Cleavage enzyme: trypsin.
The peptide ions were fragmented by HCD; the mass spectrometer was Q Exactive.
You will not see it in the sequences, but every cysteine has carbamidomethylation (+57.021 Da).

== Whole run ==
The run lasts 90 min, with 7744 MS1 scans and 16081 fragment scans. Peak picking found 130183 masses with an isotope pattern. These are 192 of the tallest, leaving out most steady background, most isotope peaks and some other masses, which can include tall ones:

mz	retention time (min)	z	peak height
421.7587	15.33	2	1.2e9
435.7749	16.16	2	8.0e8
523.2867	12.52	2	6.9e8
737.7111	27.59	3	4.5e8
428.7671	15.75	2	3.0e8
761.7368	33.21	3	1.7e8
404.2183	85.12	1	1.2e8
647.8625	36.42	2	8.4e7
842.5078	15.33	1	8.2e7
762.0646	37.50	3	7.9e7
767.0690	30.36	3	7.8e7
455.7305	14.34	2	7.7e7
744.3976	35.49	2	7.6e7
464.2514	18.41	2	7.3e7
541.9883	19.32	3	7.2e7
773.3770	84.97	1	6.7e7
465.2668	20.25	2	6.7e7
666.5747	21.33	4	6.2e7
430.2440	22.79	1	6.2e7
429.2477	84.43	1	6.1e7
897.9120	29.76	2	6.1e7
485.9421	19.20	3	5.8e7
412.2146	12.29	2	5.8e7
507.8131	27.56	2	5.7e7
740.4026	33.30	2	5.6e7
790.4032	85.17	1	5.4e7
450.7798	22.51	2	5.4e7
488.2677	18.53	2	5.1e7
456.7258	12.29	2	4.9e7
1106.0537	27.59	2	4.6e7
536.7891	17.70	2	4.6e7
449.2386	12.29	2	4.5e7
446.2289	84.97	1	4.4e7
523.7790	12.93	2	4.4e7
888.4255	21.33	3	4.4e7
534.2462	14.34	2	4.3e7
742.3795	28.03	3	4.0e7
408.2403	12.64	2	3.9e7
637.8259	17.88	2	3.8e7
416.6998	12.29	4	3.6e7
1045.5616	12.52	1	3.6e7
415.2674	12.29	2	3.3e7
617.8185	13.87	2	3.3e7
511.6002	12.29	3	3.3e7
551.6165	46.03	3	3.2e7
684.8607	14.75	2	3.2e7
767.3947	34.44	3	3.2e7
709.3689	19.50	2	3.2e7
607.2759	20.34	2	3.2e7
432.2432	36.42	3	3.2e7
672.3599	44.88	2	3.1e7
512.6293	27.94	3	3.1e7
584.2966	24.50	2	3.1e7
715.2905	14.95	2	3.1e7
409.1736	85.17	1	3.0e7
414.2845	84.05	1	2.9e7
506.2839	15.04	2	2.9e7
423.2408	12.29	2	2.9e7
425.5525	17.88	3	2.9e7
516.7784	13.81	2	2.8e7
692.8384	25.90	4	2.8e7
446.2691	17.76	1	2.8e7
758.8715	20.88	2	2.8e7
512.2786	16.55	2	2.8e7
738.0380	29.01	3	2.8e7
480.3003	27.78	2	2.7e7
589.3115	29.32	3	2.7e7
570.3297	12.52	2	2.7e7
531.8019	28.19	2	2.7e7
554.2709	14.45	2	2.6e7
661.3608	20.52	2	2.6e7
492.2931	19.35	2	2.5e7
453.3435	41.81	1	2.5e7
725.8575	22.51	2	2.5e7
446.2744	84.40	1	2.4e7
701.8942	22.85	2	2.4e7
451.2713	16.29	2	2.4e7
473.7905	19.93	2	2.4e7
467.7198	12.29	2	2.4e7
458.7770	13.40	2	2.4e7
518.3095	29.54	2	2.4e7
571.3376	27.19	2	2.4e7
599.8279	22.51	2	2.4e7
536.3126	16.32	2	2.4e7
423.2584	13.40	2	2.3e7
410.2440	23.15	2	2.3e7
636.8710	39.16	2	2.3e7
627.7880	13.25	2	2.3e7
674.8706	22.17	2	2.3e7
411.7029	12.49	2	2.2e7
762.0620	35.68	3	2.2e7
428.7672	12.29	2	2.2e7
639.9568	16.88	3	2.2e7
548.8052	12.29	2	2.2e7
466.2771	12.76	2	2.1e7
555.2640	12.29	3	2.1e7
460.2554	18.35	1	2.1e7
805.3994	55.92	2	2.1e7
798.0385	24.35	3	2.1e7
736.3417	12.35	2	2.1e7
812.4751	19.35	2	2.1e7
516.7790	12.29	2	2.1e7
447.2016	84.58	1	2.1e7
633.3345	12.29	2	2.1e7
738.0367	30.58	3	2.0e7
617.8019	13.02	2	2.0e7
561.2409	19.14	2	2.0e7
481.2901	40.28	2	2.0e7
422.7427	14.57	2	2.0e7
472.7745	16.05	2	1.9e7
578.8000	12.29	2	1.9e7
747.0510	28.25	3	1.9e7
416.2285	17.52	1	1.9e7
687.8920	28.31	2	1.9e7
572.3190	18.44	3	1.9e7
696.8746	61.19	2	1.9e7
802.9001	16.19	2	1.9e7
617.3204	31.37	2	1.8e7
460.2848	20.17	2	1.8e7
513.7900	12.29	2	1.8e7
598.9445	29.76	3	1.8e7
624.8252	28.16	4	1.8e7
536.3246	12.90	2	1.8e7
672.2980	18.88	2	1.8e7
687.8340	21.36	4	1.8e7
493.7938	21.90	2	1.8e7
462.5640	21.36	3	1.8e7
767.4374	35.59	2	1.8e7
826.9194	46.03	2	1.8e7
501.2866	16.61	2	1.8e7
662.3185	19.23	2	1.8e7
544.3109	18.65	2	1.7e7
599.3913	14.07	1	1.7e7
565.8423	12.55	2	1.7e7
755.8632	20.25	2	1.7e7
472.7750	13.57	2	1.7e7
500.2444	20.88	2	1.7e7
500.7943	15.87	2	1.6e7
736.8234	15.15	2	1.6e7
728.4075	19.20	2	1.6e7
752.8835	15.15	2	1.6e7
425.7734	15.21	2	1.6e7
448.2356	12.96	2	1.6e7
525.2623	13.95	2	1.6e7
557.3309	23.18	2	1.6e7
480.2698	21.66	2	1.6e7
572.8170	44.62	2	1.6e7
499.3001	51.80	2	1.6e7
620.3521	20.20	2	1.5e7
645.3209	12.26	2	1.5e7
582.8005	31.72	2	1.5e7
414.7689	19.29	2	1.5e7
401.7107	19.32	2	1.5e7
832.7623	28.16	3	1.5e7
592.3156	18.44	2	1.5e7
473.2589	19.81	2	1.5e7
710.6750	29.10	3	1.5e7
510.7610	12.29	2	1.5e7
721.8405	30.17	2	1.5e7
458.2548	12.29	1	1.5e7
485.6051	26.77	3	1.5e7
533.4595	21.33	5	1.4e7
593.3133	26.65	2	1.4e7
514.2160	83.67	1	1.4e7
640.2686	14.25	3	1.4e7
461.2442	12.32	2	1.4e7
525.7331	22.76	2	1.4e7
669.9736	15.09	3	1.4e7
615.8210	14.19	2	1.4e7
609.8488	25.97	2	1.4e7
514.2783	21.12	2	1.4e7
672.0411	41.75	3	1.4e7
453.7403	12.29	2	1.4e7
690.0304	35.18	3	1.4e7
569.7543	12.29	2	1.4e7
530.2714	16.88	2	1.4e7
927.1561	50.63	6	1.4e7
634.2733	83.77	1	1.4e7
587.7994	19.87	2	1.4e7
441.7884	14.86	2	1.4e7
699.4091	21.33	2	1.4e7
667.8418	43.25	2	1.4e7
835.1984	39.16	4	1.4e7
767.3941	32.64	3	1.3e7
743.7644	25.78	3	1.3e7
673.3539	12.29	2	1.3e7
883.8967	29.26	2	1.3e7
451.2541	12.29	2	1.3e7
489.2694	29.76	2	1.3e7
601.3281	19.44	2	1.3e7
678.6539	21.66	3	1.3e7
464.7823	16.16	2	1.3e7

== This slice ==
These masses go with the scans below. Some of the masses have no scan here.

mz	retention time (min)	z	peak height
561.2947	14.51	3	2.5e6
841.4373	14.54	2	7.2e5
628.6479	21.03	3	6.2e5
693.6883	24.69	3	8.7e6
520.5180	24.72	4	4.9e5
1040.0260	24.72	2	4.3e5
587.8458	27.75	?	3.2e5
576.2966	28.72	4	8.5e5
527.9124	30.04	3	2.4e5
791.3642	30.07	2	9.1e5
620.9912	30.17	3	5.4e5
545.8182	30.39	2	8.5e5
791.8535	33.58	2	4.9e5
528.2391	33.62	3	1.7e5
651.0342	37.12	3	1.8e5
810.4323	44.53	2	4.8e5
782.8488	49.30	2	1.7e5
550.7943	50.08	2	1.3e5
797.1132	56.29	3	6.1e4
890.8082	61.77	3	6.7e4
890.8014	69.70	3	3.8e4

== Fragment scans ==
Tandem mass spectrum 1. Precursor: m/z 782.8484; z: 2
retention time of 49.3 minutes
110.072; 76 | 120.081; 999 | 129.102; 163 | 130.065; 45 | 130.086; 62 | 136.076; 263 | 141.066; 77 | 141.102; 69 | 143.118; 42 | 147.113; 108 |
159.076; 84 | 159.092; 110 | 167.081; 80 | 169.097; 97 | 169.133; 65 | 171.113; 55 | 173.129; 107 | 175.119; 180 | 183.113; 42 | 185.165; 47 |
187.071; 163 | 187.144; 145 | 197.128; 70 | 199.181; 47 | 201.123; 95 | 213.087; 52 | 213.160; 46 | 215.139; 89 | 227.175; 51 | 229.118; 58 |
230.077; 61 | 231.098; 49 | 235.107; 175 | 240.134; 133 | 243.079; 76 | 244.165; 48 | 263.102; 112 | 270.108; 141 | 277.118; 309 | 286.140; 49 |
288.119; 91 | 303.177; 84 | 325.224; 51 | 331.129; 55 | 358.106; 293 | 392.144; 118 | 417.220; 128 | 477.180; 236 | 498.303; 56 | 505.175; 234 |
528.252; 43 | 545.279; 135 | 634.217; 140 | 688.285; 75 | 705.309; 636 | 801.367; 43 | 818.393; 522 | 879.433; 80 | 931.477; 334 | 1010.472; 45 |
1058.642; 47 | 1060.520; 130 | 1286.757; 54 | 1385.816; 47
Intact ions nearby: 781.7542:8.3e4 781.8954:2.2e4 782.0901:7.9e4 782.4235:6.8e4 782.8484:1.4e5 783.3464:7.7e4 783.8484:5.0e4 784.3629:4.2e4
Peptide call: [-17.0265]-QMDFELLCQNGAR
Reliability: 0.99
Competing matches: none
Ion assignments: 175.119 y1; 303.177 y3; 417.220 y4; 545.279 y5; 705.309 y6; 818.393 y7; 931.477 y8; 1060.520 y9; 243.079 b2; 358.106 b3; 505.175 b4; 634.217 b5; 528.252 y5-NH3; 688.285 y6-NH3; 801.367 y7-NH3; 477.180 a4; 199.181 int. LL-CO; 227.175 int. LL; 235.107 int. DF-CO; 263.102 int. DF; 277.118 int. FE; 392.144 int. DFE; 120.081 F immonium

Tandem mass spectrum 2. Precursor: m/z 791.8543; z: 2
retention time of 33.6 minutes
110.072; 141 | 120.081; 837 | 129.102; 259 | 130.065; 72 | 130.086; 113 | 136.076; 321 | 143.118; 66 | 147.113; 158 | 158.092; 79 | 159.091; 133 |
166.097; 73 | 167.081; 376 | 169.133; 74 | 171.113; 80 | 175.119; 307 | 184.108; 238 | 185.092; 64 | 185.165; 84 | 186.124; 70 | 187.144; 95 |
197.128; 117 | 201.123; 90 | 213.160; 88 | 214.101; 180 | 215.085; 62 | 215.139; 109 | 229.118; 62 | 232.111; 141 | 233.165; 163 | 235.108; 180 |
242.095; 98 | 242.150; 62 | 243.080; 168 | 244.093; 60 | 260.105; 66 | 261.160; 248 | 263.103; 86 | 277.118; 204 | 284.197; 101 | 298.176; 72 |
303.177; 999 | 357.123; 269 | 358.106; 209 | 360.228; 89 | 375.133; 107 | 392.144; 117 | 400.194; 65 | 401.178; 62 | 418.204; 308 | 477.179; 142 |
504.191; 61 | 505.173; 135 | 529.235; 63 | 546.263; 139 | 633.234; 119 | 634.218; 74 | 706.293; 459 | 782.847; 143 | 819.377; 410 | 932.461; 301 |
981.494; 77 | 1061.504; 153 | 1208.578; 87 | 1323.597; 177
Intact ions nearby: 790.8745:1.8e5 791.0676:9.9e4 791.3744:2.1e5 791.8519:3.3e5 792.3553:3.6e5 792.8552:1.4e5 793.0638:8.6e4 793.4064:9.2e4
Peptide call: QMDFELLCQN[+0.9840]GAR
Reliability: 0.99
Competing matches: none
Ion assignments: 175.119 y1; 303.177 y3; 418.204 y4; 546.263 y5; 706.293 y6; 819.377 y7; 932.461 y8; 1061.504 y9; 1208.578 y10; 1323.597 y11; 260.105 b2; 375.133 b3; 158.092 y1-NH3; 400.194 y4-H2O; 401.178 y4-NH3; 529.235 y5-NH3; 242.095 b2-H2O; 243.080 b2-NH3; 357.123 b3-H2O; 358.106 b3-NH3; 504.191 b4-H2O; 505.173 b4-NH3; 633.234 b5-H2O; 634.218 b5-NH3; 232.111 a2; 782.847 precursor-H2O++; 235.108 int. DF-CO; 244.093 int. QN[+0.9840]; 263.103 int. DF; 277.118 int. FE; 392.144 int. DFE; 120.081 F immonium

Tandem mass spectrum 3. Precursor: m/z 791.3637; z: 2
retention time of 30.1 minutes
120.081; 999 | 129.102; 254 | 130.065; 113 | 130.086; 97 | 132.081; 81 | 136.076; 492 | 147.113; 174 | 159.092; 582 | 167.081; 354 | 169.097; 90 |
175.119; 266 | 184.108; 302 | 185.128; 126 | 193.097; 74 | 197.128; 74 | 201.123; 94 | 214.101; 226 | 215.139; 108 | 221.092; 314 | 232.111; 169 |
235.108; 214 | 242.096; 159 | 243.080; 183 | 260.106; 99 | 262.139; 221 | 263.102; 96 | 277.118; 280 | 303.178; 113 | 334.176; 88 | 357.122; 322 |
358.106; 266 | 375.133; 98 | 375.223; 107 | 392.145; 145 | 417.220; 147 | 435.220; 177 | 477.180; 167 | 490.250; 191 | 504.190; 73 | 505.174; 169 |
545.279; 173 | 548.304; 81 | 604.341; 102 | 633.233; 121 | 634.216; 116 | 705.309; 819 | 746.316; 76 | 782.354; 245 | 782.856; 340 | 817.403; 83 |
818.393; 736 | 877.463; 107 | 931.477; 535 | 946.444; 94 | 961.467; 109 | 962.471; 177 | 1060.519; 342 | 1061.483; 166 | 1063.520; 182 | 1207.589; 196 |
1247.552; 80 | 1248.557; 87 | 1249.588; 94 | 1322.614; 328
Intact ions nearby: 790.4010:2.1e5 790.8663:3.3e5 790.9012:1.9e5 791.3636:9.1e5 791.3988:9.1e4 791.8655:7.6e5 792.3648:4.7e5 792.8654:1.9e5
Compared with scan 2, this peptide measures about 0.98 Da lighter. The peaks in common include scan 2's b2, b3, y1 and y3. Moved by the same mass: that scan's y4 to 417.220, y5 to 545.279, y6 to 705.309, y7 to 818.393, y8 to 931.477.
Peptide call: QMDFELLCQNGAR
Reliability: 0.99
Competing matches: none
Ion assignments: 175.119 y1; 303.178 y3; 417.220 y4; 545.279 y5; 705.309 y6; 818.393 y7; 931.477 y8; 1060.519 y9; 1207.589 y10; 1322.614 y11; 260.106 b2; 375.133 b3; 242.096 b2-H2O; 243.080 b2-NH3; 357.122 b3-H2O; 358.106 b3-NH3; 504.190 b4-H2O; 505.174 b4-NH3; 633.233 b5-H2O; 634.216 b5-NH3; 746.316 b6-H2O; 232.111 a2; 782.354 precursor-H2O++; 235.108 int. DF-CO; 263.102 int. DF; 277.118 int. FE; 392.145 int. DFE; 120.081 F immonium; 782.856 precursor-H2O++ isotope

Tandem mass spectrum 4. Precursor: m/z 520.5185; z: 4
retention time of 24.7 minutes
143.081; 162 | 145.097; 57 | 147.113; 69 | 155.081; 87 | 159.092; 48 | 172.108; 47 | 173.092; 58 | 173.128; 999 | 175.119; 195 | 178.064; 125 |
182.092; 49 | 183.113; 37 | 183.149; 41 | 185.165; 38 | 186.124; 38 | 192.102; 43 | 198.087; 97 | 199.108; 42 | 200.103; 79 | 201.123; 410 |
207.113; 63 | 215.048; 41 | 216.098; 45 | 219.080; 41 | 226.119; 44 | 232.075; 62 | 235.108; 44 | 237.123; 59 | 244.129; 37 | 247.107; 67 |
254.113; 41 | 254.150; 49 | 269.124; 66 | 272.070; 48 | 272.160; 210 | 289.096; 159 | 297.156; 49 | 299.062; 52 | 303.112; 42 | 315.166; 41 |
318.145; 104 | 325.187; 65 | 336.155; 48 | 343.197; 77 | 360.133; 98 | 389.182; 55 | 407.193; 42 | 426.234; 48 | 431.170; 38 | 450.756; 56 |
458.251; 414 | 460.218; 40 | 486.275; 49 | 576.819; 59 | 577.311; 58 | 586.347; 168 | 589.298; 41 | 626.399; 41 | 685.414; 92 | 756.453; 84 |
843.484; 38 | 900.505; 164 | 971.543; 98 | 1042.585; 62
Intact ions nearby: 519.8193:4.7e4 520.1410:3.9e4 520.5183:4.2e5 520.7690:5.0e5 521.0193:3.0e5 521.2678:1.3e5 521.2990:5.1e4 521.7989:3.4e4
Peptide call: SLAAYTAACQAAGSAVKPWR
Reliability: 0.99
Competing matches: none
Ion assignments: 175.119 y1; 458.251 y3; 586.347 y4; 685.414 y5; 756.453 y6; 843.484 y7; 900.505 y8; 450.756 y8++; 971.543 y9; 486.275 y9++; 1042.585 y10; 201.123 b2; 272.160 b3; 343.197 b4; 576.819 y11-H2O++; 577.311 y11-NH3++; 183.113 b2-H2O; 254.150 b3-H2O; 325.187 b4-H2O; 589.298 b6-H2O; 173.128 a2; 143.081 int. AA; 145.097 int. TA-CO; 155.081 int. TA-H2O; 172.108 int. QA-CO; 173.092 int. TA; 198.087 int. AGS-H2O; 200.103 int. QA; 207.113 int. AY-CO; 216.098 int. AGS; 226.119 int. TAA-H2O; 232.075 int. AC; 235.108 int. AY; 244.129 int. TAA; 289.096 int. CQ; 303.112 int. AAC; 315.166 int. GSAV; 318.145 int. AYT-H2O; 336.155 int. AYT; 360.133 int. ACQ; 407.193 int. AAYT; 431.170 int. AACQ; 159.092 W immonium

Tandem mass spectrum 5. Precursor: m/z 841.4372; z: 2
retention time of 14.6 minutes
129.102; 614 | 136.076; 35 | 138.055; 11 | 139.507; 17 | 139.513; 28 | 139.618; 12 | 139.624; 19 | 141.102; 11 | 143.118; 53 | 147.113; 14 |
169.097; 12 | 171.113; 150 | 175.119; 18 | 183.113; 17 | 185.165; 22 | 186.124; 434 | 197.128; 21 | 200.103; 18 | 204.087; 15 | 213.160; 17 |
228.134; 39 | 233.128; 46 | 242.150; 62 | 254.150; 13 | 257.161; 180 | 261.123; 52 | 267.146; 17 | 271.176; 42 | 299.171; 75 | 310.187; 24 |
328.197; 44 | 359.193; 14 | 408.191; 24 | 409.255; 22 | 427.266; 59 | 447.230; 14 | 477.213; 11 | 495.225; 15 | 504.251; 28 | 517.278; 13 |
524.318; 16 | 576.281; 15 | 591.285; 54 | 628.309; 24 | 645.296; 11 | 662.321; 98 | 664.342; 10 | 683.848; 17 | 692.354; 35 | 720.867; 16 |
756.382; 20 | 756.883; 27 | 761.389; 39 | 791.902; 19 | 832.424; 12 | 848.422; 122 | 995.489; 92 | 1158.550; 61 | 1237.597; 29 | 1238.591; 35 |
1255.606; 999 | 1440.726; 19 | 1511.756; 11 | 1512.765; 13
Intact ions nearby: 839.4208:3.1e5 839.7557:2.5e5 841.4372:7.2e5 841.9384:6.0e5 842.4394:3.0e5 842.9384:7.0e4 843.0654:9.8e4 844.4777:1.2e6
Peptide call: VAAGKPYFSVASGGGTGR
Reliability: 0.99
Competing matches: none
Ion assignments: 175.119 y1; 447.230 y5; 504.251 y6; 591.285 y7; 662.321 y8; 761.389 y9; 848.422 y10; 995.489 y11; 1158.550 y12; 1255.606 y13; 628.309 y13++; 692.354 y14++; 1440.726 y15; 720.867 y15++; 1511.756 y16; 756.382 y16++; 791.902 y17++; 171.113 b2; 242.150 b3; 299.171 b4; 427.266 b5; 524.318 b6; 645.296 y8-NH3; 1237.597 y13-H2O; 409.255 b5-H2O; 143.118 a2; 271.176 a4; 832.424 precursor-H2O++; 186.124 int. GK; 200.103 int. AAG; 233.128 int. PY-CO; 257.161 int. AGK; 261.123 int. PY; 328.197 int. AAGK; 408.191 int. PYF; 495.225 int. PYFS; 136.076 Y immonium; 756.883 y16++ isotope; 1238.591 y13-H2O isotope; 1512.765 y16 isotope

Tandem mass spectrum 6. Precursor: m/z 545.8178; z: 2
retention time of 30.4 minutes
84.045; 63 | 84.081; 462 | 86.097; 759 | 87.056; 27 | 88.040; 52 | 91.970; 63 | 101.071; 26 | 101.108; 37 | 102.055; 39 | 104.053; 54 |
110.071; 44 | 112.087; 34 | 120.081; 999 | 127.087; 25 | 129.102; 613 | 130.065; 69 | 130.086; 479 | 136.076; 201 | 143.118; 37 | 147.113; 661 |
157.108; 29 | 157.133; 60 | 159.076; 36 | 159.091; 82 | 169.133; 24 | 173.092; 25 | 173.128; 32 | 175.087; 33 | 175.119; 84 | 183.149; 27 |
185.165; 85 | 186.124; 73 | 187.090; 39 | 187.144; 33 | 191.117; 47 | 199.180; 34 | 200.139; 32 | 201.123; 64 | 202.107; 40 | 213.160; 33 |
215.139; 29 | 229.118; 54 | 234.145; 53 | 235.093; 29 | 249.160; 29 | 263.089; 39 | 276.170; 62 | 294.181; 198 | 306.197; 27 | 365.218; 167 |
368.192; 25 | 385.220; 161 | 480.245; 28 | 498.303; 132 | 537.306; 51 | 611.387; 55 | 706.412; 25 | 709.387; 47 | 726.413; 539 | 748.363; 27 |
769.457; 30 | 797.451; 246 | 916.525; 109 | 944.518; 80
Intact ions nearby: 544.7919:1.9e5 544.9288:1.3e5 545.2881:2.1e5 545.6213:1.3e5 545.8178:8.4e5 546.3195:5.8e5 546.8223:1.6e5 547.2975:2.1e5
Peptide call: RLDILDAFK
Reliability: 0.85
Competing matches: anything else (prob. 0.15)
Ion assignments: 147.113 y1; 294.181 y2; 365.218 y3; 480.245 y4; 706.412 y6; 385.220 b3; 498.303 b4; 611.387 b5; 306.197 b5++; 726.413 b6; 797.451 b7; 944.518 b8; 129.102 y1-H2O; 130.086 y1-NH3; 276.170 y2-H2O; 368.192 b3-NH3; 709.387 b6-NH3; 769.457 a7; 916.525 a8; 537.306 precursor-NH3++; 201.123 int. LD-CO; 229.118 int. LD; 84.081 K-NH3 immonium; 86.097 L/I immonium; 88.040 D immonium; 101.108 K immonium; 112.087 R-NH3 immonium; 120.081 F immonium

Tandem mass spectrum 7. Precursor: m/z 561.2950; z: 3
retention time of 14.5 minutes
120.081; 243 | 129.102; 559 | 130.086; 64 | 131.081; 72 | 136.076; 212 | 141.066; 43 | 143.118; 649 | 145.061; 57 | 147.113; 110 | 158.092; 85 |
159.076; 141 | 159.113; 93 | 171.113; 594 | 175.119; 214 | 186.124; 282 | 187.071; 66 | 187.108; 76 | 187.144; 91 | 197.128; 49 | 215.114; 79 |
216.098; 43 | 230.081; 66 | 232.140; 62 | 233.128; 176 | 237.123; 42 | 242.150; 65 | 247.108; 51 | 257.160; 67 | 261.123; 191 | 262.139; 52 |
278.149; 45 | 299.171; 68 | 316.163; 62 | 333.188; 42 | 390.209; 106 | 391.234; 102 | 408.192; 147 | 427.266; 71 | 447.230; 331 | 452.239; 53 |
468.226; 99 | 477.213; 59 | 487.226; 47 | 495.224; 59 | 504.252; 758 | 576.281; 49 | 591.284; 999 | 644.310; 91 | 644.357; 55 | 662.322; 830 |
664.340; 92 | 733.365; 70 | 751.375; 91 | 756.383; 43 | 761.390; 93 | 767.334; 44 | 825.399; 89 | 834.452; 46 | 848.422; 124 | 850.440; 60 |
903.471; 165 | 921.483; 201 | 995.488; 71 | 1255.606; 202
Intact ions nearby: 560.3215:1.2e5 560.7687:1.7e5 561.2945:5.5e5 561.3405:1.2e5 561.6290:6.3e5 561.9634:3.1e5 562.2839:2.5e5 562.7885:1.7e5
The same neutral mass as scan 5, at another charge and at about the same time. The peaks in common include scan 5's y6, y7, y8, y9, y10, y11, y13 and y16++.
Peptide call: VAAGKPYFSVASGGGTGR
Reliability: 0.99
Competing matches: none
Ion assignments: 175.119 y1; 232.140 y2; 333.188 y3; 390.209 y4; 447.230 y5; 504.252 y6; 591.284 y7; 662.322 y8; 761.390 y9; 848.422 y10; 995.488 y11; 1255.606 y13; 756.383 y16++; 171.113 b2; 242.150 b3; 299.171 b4; 427.266 b5; 834.452 b8; 921.483 b9; 158.092 y1-NH3; 215.114 y2-NH3; 316.163 y3-NH3; 487.226 y6-NH3; 644.310 y8-H2O; 903.471 b9-H2O; 452.239 b9-H2O++; 143.118 a2; 131.081 int. AS-CO; 141.066 int. AS-H2O; 145.061 int. SG; 159.076 int. AS; 159.113 int. SV-CO; 186.124 int. GK; 187.108 int. SV; 216.098 int. ASG; 233.128 int. PY-CO; 257.160 int. AGK; 261.123 int. PY; 408.192 int. PYF; 495.224 int. PYFS; 120.081 F immonium; 136.076 Y immonium

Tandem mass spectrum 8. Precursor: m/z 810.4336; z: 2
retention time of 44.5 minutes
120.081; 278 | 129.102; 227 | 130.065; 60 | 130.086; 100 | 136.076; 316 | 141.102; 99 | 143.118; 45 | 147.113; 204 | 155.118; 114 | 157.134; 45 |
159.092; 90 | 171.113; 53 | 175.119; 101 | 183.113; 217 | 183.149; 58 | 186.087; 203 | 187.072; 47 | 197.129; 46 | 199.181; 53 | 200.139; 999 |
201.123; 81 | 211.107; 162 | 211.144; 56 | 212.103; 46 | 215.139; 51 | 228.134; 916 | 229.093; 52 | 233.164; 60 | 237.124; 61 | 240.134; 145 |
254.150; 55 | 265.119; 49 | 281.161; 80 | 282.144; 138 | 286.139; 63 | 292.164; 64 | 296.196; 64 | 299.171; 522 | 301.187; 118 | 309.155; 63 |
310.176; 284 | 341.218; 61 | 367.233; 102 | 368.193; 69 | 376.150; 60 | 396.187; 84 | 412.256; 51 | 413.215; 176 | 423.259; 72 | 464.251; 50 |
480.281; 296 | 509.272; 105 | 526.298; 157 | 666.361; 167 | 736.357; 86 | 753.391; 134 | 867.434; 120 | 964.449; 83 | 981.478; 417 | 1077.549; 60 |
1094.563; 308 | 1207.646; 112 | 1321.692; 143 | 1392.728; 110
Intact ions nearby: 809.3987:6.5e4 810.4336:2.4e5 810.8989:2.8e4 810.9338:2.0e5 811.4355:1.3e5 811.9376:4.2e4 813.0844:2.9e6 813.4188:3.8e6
Peptide call: NLANLLNNSWGLYK
Reliability: 0.75
Competing matches: NLANLLNSNWGLYK (prob. 0.20)
Different peptides fit this precursor.
Ion assignments, taking the likeliest candidate: 147.113 y1; 310.176 y2; 423.259 y3; 480.281 y4; 666.361 y5; 753.391 y6; 867.434 y7; 981.478 y8; 1094.563 y9; 1207.646 y10; 1321.692 y11; 1392.728 y12; 228.134 b2; 299.171 b3; 413.215 b4; 526.298 b5; 129.102 y1-H2O; 130.086 y1-NH3; 292.164 y2-H2O; 964.449 y8-NH3; 211.107 b2-NH3; 281.161 b3-H2O; 282.144 b3-NH3; 396.187 b4-NH3; 509.272 b5-NH3; 200.139 a2; 143.118 int. GL-CO; 171.113 int. GL; 186.087 int. AN; 229.093 int. NN; 341.218 int. NLL; 412.256 int. LANL; 136.076 Y immonium; 159.092 W immonium

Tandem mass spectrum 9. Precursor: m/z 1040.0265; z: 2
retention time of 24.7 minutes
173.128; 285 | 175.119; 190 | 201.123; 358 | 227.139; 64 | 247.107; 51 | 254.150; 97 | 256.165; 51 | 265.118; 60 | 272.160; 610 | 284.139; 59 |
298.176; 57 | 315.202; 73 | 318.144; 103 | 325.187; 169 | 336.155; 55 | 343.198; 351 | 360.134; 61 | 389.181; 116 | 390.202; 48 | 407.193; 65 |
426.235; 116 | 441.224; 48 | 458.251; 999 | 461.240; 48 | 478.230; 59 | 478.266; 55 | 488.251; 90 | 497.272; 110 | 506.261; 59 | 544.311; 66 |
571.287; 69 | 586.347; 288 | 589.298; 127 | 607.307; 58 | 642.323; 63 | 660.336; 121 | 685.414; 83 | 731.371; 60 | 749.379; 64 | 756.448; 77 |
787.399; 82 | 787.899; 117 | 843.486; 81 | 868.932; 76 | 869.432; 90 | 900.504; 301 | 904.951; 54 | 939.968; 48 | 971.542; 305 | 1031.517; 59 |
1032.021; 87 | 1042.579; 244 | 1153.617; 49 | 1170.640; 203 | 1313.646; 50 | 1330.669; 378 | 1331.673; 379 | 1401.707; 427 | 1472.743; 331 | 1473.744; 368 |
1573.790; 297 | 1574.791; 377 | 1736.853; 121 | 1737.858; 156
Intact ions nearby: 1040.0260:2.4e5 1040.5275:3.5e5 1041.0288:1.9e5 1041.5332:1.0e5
The same neutral mass as scan 4, in a different charge state and at about the same time. Shared peaks include that scan's y3, y4, y5, y6, y7, y8, y9 and y10.
Peptide call: SLAAYTAACQAAGSAVKPWR
Reliability: 0.99
Competing matches: none
Ion assignments: 175.119 y1; 458.251 y3; 586.347 y4; 685.414 y5; 756.448 y6; 843.486 y7; 900.504 y8; 971.542 y9; 1042.579 y10; 1170.640 y11; 1330.669 y12; 1401.707 y13; 1472.743 y14; 1573.790 y15; 787.399 y15++; 1736.853 y16; 868.932 y16++; 939.968 y18++; 201.123 b2; 272.160 b3; 343.198 b4; 506.261 b5; 607.307 b6; 749.379 b8; 441.224 y3-NH3; 1153.617 y11-NH3; 1313.646 y12-NH3; 254.150 b3-H2O; 325.187 b4-H2O; 488.251 b5-H2O; 589.298 b6-H2O; 660.336 b7-H2O; 731.371 b8-H2O; 173.128 a2; 315.202 a4; 478.266 a5; 1031.517 precursor-NH3++; 247.107 int. YT-H2O; 256.165 int. LAA; 265.118 int. YT; 284.139 int. PW; 318.144 int. AYT-H2O; 336.155 int. AYT; 360.134 int. ACQ; 407.193 int. AAYT; 787.899 y15++ isotope; 869.432 y16++ isotope; 1032.021 precursor-NH3++ isotope; 1331.673 y12 isotope; 1473.744 y14 isotope; 1574.791 y15 isotope; 1737.858 y16 isotope

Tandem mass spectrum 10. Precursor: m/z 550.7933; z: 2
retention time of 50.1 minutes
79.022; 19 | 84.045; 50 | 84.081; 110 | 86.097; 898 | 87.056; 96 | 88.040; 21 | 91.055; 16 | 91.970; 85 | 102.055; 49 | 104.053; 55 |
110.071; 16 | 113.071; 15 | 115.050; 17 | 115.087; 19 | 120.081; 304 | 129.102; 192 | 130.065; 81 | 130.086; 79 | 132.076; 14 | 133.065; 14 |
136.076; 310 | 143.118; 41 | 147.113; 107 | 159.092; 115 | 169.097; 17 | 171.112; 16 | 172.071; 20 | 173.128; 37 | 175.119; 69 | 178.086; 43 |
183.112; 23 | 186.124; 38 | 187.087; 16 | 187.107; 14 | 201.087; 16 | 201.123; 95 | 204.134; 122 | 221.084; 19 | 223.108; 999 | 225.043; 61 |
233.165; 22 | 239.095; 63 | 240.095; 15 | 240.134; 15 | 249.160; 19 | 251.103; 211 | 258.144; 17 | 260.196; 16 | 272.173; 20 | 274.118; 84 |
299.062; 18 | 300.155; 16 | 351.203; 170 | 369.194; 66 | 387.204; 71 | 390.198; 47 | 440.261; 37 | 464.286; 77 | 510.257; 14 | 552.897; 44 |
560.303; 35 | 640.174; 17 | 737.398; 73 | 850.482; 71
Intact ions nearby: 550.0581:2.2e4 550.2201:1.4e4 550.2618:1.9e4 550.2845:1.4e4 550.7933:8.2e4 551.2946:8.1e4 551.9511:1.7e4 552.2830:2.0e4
Peptide call: SYLSWLFGK
Reliability: 0.99
Competing matches: none
Ion assignments: 147.113 y1; 204.134 y2; 351.203 y3; 464.286 y4; 737.398 y6; 850.482 y7; 251.103 b2; 129.102 y1-H2O; 130.086 y1-NH3; 186.124 y2-H2O; 187.107 y2-NH3; 223.108 a2; 173.128 int. LS-CO; 183.112 int. LS-H2O; 201.123 int. LS; 274.118 int. SW; 369.194 int. LSW-H2O; 387.204 int. LSW; 84.081 K-NH3 immonium; 86.097 L/I immonium; 120.081 F immonium; 136.076 Y immonium; 159.092 W immonium

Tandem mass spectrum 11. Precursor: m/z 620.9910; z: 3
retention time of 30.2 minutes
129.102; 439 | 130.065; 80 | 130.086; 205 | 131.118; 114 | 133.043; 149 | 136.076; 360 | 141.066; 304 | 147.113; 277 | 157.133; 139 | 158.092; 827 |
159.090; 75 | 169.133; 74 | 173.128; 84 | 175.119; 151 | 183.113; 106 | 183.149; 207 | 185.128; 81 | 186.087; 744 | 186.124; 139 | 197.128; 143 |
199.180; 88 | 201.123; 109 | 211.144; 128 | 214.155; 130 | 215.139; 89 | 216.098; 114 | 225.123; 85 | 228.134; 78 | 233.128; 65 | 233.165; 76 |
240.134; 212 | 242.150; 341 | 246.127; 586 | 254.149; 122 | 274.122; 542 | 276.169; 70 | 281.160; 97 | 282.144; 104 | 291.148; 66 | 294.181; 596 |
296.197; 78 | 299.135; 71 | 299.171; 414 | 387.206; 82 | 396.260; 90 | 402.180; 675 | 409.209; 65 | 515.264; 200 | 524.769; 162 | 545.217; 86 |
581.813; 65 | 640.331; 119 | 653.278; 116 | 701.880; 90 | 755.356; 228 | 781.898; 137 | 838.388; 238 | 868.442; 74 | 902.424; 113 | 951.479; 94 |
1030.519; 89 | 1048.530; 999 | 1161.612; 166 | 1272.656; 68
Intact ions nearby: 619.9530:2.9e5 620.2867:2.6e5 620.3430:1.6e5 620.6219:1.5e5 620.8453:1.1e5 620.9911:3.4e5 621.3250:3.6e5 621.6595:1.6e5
Peptide call: NAICLQLPIGKEDDFK
Reliability: 0.99
Competing matches: none
Ion assignments: 147.113 y1; 294.181 y2; 409.209 y3; 653.278 y5; 838.388 y7; 951.479 y8; 1048.530 y9; 524.769 y9++; 1161.612 y10; 701.880 y12++; 781.898 y13++; 186.087 b2; 299.171 b3; 129.102 y1-H2O; 130.086 y1-NH3; 276.169 y2-H2O; 1030.519 y9-H2O; 1272.656 y11-NH3; 281.160 b3-H2O; 282.144 b3-NH3; 158.092 a2; 157.133 int. AI-CO; 183.149 int. LP-CO; 185.128 int. AI; 186.124 int. GK; 211.144 int. LP; 214.155 int. LQ-CO; 242.150 int. LQ; 246.127 int. IC-CO; 274.122 int. IC; 387.206 int. ICL; 396.260 int. PIGK; 402.180 int. CLQ; 515.264 int. ICLQ; 640.331 int. PIGKED; 133.043 C(cam) immonium

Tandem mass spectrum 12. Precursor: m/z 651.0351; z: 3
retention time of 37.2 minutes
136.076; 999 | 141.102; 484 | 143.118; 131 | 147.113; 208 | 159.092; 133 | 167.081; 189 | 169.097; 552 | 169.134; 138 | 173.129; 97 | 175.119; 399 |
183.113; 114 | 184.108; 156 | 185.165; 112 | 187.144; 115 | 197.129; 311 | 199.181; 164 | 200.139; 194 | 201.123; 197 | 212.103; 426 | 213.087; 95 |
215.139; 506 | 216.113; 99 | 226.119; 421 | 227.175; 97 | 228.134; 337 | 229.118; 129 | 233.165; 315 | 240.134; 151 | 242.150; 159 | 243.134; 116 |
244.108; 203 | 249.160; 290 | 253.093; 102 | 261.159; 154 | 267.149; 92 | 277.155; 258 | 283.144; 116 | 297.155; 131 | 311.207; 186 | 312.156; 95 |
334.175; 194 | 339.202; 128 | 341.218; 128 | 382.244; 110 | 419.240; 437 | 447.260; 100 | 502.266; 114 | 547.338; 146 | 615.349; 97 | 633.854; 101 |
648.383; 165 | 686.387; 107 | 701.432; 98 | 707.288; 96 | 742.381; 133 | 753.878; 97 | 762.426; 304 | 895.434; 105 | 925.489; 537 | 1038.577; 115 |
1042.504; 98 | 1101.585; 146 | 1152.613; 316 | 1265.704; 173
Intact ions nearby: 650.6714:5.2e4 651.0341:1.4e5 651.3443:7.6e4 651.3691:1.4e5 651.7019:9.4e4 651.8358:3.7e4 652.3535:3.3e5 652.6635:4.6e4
Peptide call: unidentified

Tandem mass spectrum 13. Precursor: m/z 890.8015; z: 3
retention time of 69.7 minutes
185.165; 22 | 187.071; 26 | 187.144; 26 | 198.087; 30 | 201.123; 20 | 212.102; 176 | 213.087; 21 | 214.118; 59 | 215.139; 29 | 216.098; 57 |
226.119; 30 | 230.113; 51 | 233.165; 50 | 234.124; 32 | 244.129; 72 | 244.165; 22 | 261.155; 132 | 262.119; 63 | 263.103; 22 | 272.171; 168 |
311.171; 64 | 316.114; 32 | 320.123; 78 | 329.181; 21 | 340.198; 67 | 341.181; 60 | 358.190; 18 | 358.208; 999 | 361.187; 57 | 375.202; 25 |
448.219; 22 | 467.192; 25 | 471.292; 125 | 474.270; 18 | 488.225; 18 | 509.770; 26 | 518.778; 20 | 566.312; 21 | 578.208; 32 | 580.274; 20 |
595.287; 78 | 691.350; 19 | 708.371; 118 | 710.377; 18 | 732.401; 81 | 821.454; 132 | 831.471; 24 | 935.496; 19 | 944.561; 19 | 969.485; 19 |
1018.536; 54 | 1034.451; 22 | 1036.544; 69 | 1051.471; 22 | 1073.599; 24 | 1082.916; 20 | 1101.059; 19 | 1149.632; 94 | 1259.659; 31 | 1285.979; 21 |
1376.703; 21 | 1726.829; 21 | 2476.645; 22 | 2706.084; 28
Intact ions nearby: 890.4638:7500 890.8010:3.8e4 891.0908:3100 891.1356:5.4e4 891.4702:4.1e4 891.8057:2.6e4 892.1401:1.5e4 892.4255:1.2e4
Peptide call: KN[+0.9840]GFFLLNTIFDGEELVNFIPNK
Reliability: 0.95
Competing matches: none
Ion assignments: 261.155 y2; 358.208 y3; 471.292 y4; 732.401 y6; 831.471 y7; 944.561 y8; 1073.599 y9; 1259.659 y11; 244.129 b2; 448.219 b4; 595.287 b5; 708.371 b6; 821.454 b7; 935.496 b8; 1036.544 b9; 518.778 b9++; 1149.632 b10; 1726.829 b15; 340.198 y3-H2O; 341.181 y3-NH3; 358.190 y6-NH3++; 226.119 b2-H2O; 216.098 b4-NH3++; 691.350 b6-NH3; 1018.536 b9-H2O; 509.770 b9-H2O++; 566.312 b10-H2O++; 187.071 int. GE; 187.144 int. TI-CO; 212.102 int. PN; 214.118 int. VN; 215.139 int. TI; 234.124 int. NF-CO; 262.119 int. NF; 263.103 int. FD; 311.171 int. LNT-H2O; 316.114 int. GEE; 320.123 int. N[+0.9840]GF; 329.181 int. LNT; 361.187 int. VNF; 375.202 int. NFI; 467.192 int. N[+0.9840]GFF; 474.270 int. LVNF

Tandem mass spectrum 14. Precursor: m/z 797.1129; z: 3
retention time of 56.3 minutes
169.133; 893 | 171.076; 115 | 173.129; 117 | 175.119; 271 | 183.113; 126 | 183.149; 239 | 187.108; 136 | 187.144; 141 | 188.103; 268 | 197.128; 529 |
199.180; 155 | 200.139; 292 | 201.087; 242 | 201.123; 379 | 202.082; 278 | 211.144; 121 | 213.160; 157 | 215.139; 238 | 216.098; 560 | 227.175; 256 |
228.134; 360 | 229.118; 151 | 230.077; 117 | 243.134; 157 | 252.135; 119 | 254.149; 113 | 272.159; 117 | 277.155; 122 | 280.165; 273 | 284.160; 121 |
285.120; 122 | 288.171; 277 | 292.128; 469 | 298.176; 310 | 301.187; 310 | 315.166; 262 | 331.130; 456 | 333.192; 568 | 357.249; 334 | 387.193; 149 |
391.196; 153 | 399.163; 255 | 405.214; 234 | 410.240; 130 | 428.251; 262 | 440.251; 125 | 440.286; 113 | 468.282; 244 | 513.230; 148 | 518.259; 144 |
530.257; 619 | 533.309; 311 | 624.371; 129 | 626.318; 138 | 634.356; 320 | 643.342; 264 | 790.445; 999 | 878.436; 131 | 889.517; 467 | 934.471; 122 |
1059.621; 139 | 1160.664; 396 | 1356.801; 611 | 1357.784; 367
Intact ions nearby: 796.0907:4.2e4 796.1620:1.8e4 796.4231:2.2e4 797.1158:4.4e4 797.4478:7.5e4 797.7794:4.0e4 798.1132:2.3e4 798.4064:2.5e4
Peptide call: NTSNILYQVPVTGLVGVTSIWK
Reliability: 0.99
Competing matches: none
Ion assignments: 333.192 y2; 533.309 y4; 634.356 y5; 790.445 y7; 889.517 y8; 1059.621 y10; 1160.664 y11; 1356.801 y13; 216.098 b2; 530.257 b5; 643.342 b6; 934.471 b8; 285.120 b3-H2O; 399.163 b4-H2O; 513.230 b5-NH3; 626.318 b6-NH3; 188.103 a2; 254.149 int. TGL-H2O; 272.159 int. TGL; 280.165 int. PVT-H2O; 298.176 int. PVT; 315.166 int. SNI; 391.196 int. YQV; 405.214 int. LYQ; 428.251 int. SNIL; 468.282 int. PVTGL

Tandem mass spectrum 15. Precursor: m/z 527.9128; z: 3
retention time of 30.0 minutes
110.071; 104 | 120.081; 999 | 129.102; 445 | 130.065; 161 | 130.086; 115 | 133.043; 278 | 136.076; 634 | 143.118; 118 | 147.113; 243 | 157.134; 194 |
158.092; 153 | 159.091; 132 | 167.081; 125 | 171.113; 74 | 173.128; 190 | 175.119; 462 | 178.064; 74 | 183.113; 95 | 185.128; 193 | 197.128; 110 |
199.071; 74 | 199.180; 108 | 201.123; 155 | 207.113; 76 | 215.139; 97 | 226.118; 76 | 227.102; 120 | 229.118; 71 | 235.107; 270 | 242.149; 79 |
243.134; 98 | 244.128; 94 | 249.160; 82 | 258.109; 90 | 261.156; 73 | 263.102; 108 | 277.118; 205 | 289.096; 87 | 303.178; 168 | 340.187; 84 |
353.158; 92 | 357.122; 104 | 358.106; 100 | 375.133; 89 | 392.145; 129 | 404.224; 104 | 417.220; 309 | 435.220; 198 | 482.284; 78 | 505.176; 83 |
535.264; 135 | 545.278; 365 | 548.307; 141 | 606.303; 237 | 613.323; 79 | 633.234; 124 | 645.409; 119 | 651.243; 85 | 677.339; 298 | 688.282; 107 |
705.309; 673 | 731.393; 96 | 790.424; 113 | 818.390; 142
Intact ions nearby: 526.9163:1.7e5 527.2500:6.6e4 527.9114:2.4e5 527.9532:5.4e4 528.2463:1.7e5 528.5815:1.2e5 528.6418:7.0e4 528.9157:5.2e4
The same neutral mass as scan 3, in a different charge state and at about the same time. The peaks in common include scan 3's b3, y1, y3, y4, y5, y6 and y7.
Peptide call: QMDFELLCQNGAR
Reliability: 0.99
Competing matches: none
Ion assignments: 175.119 y1; 303.178 y3; 417.220 y4; 545.278 y5; 705.309 y6; 353.158 y6++; 818.390 y7; 375.133 b3; 651.243 b5; 158.092 y1-NH3; 688.282 y6-NH3; 357.122 b3-H2O; 358.106 b3-NH3; 505.176 b4-NH3; 633.234 b5-H2O; 392.145 int. DFE; 120.081 F immonium; 133.043 C(cam) immonium

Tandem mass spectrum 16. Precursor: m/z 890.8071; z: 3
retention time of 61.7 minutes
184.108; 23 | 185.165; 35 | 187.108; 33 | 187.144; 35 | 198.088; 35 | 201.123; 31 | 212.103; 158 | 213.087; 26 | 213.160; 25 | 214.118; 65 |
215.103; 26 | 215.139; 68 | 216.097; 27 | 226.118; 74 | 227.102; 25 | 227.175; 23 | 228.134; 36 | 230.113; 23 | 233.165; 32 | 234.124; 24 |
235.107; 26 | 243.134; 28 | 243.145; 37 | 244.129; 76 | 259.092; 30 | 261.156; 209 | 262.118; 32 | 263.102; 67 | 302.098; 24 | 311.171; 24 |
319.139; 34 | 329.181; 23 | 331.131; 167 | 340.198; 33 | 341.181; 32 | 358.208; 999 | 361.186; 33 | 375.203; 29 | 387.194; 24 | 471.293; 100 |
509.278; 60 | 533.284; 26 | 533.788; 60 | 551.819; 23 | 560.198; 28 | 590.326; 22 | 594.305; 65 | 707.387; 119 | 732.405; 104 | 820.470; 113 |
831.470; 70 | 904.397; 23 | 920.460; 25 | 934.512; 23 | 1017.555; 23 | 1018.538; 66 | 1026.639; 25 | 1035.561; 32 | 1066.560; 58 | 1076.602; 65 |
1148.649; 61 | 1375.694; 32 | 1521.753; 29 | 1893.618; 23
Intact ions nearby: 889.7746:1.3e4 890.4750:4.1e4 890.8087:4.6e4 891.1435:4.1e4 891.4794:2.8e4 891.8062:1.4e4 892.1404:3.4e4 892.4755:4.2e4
Peptide call: KNGFFLLNTIFDGEELVNFIPNK selected as M+1
Reliability: 0.99
Competing matches: none
Ion assignments: 261.156 y2; 358.208 y3; 471.293 y4; 732.405 y6; 831.470 y7; 1521.753 y13; 243.145 b2; 594.305 b5; 707.387 b6; 820.470 b7; 934.512 b8; 1035.561 b9; 1148.649 b10; 244.129 y2-NH3; 340.198 y3-H2O; 341.181 y3-NH3; 226.118 b2-NH3; 1017.555 b9-H2O; 1018.538 b9-NH3; 509.278 b9-H2O++; 184.108 int. PN-CO; 185.165 int. LV-CO; 187.144 int. TI-CO; 198.088 int. NT-H2O; 212.103 int. PN; 213.160 int. LV; 214.118 int. VN; 215.139 int. TI; 216.097 int. NT; 227.175 int. LL; 228.134 int. LN; 234.124 int. NF-CO; 235.107 int. FD-CO; 243.134 int. EL; 259.092 int. EE; 262.118 int. NF; 263.102 int. FD; 302.098 int. DGE; 311.171 int. LNT-H2O; 319.139 int. NGF; 329.181 int. LNT; 361.186 int. VNF; 375.203 int. NFI

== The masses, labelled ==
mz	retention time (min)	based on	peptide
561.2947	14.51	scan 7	VAAGKPYFSVASGGGTGR
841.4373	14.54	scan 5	VAAGKPYFSVASGGGTGR
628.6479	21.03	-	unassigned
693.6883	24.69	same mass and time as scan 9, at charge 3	SLAAYTAACQAAGSAVKPWR
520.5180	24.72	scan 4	SLAAYTAACQAAGSAVKPWR
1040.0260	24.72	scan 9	SLAAYTAACQAAGSAVKPWR
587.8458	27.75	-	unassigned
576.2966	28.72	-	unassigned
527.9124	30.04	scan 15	QMDFELLCQNGAR
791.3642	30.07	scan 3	QMDFELLCQNGAR
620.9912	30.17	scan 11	NAICLQLPIGKEDDFK
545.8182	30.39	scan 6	RLDILDAFK
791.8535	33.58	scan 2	QMDFELLCQN[+0.9840]GAR
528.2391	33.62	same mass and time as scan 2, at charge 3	QMDFELLCQN[+0.9840]GAR
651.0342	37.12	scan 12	unassigned
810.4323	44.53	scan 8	NLANLLNNSWGLYK (uncertain)
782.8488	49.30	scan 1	[-17.0265]-QMDFELLCQNGAR
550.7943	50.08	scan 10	SYLSWLFGK
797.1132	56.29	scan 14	NTSNILYQVPVTGLVGVTSIWK
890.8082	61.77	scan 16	KNGFFLLNTIFDGEELVNFIPNK selected as M+1
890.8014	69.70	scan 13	KN[+0.9840]GFFLLNTIFDGEELVNFIPNK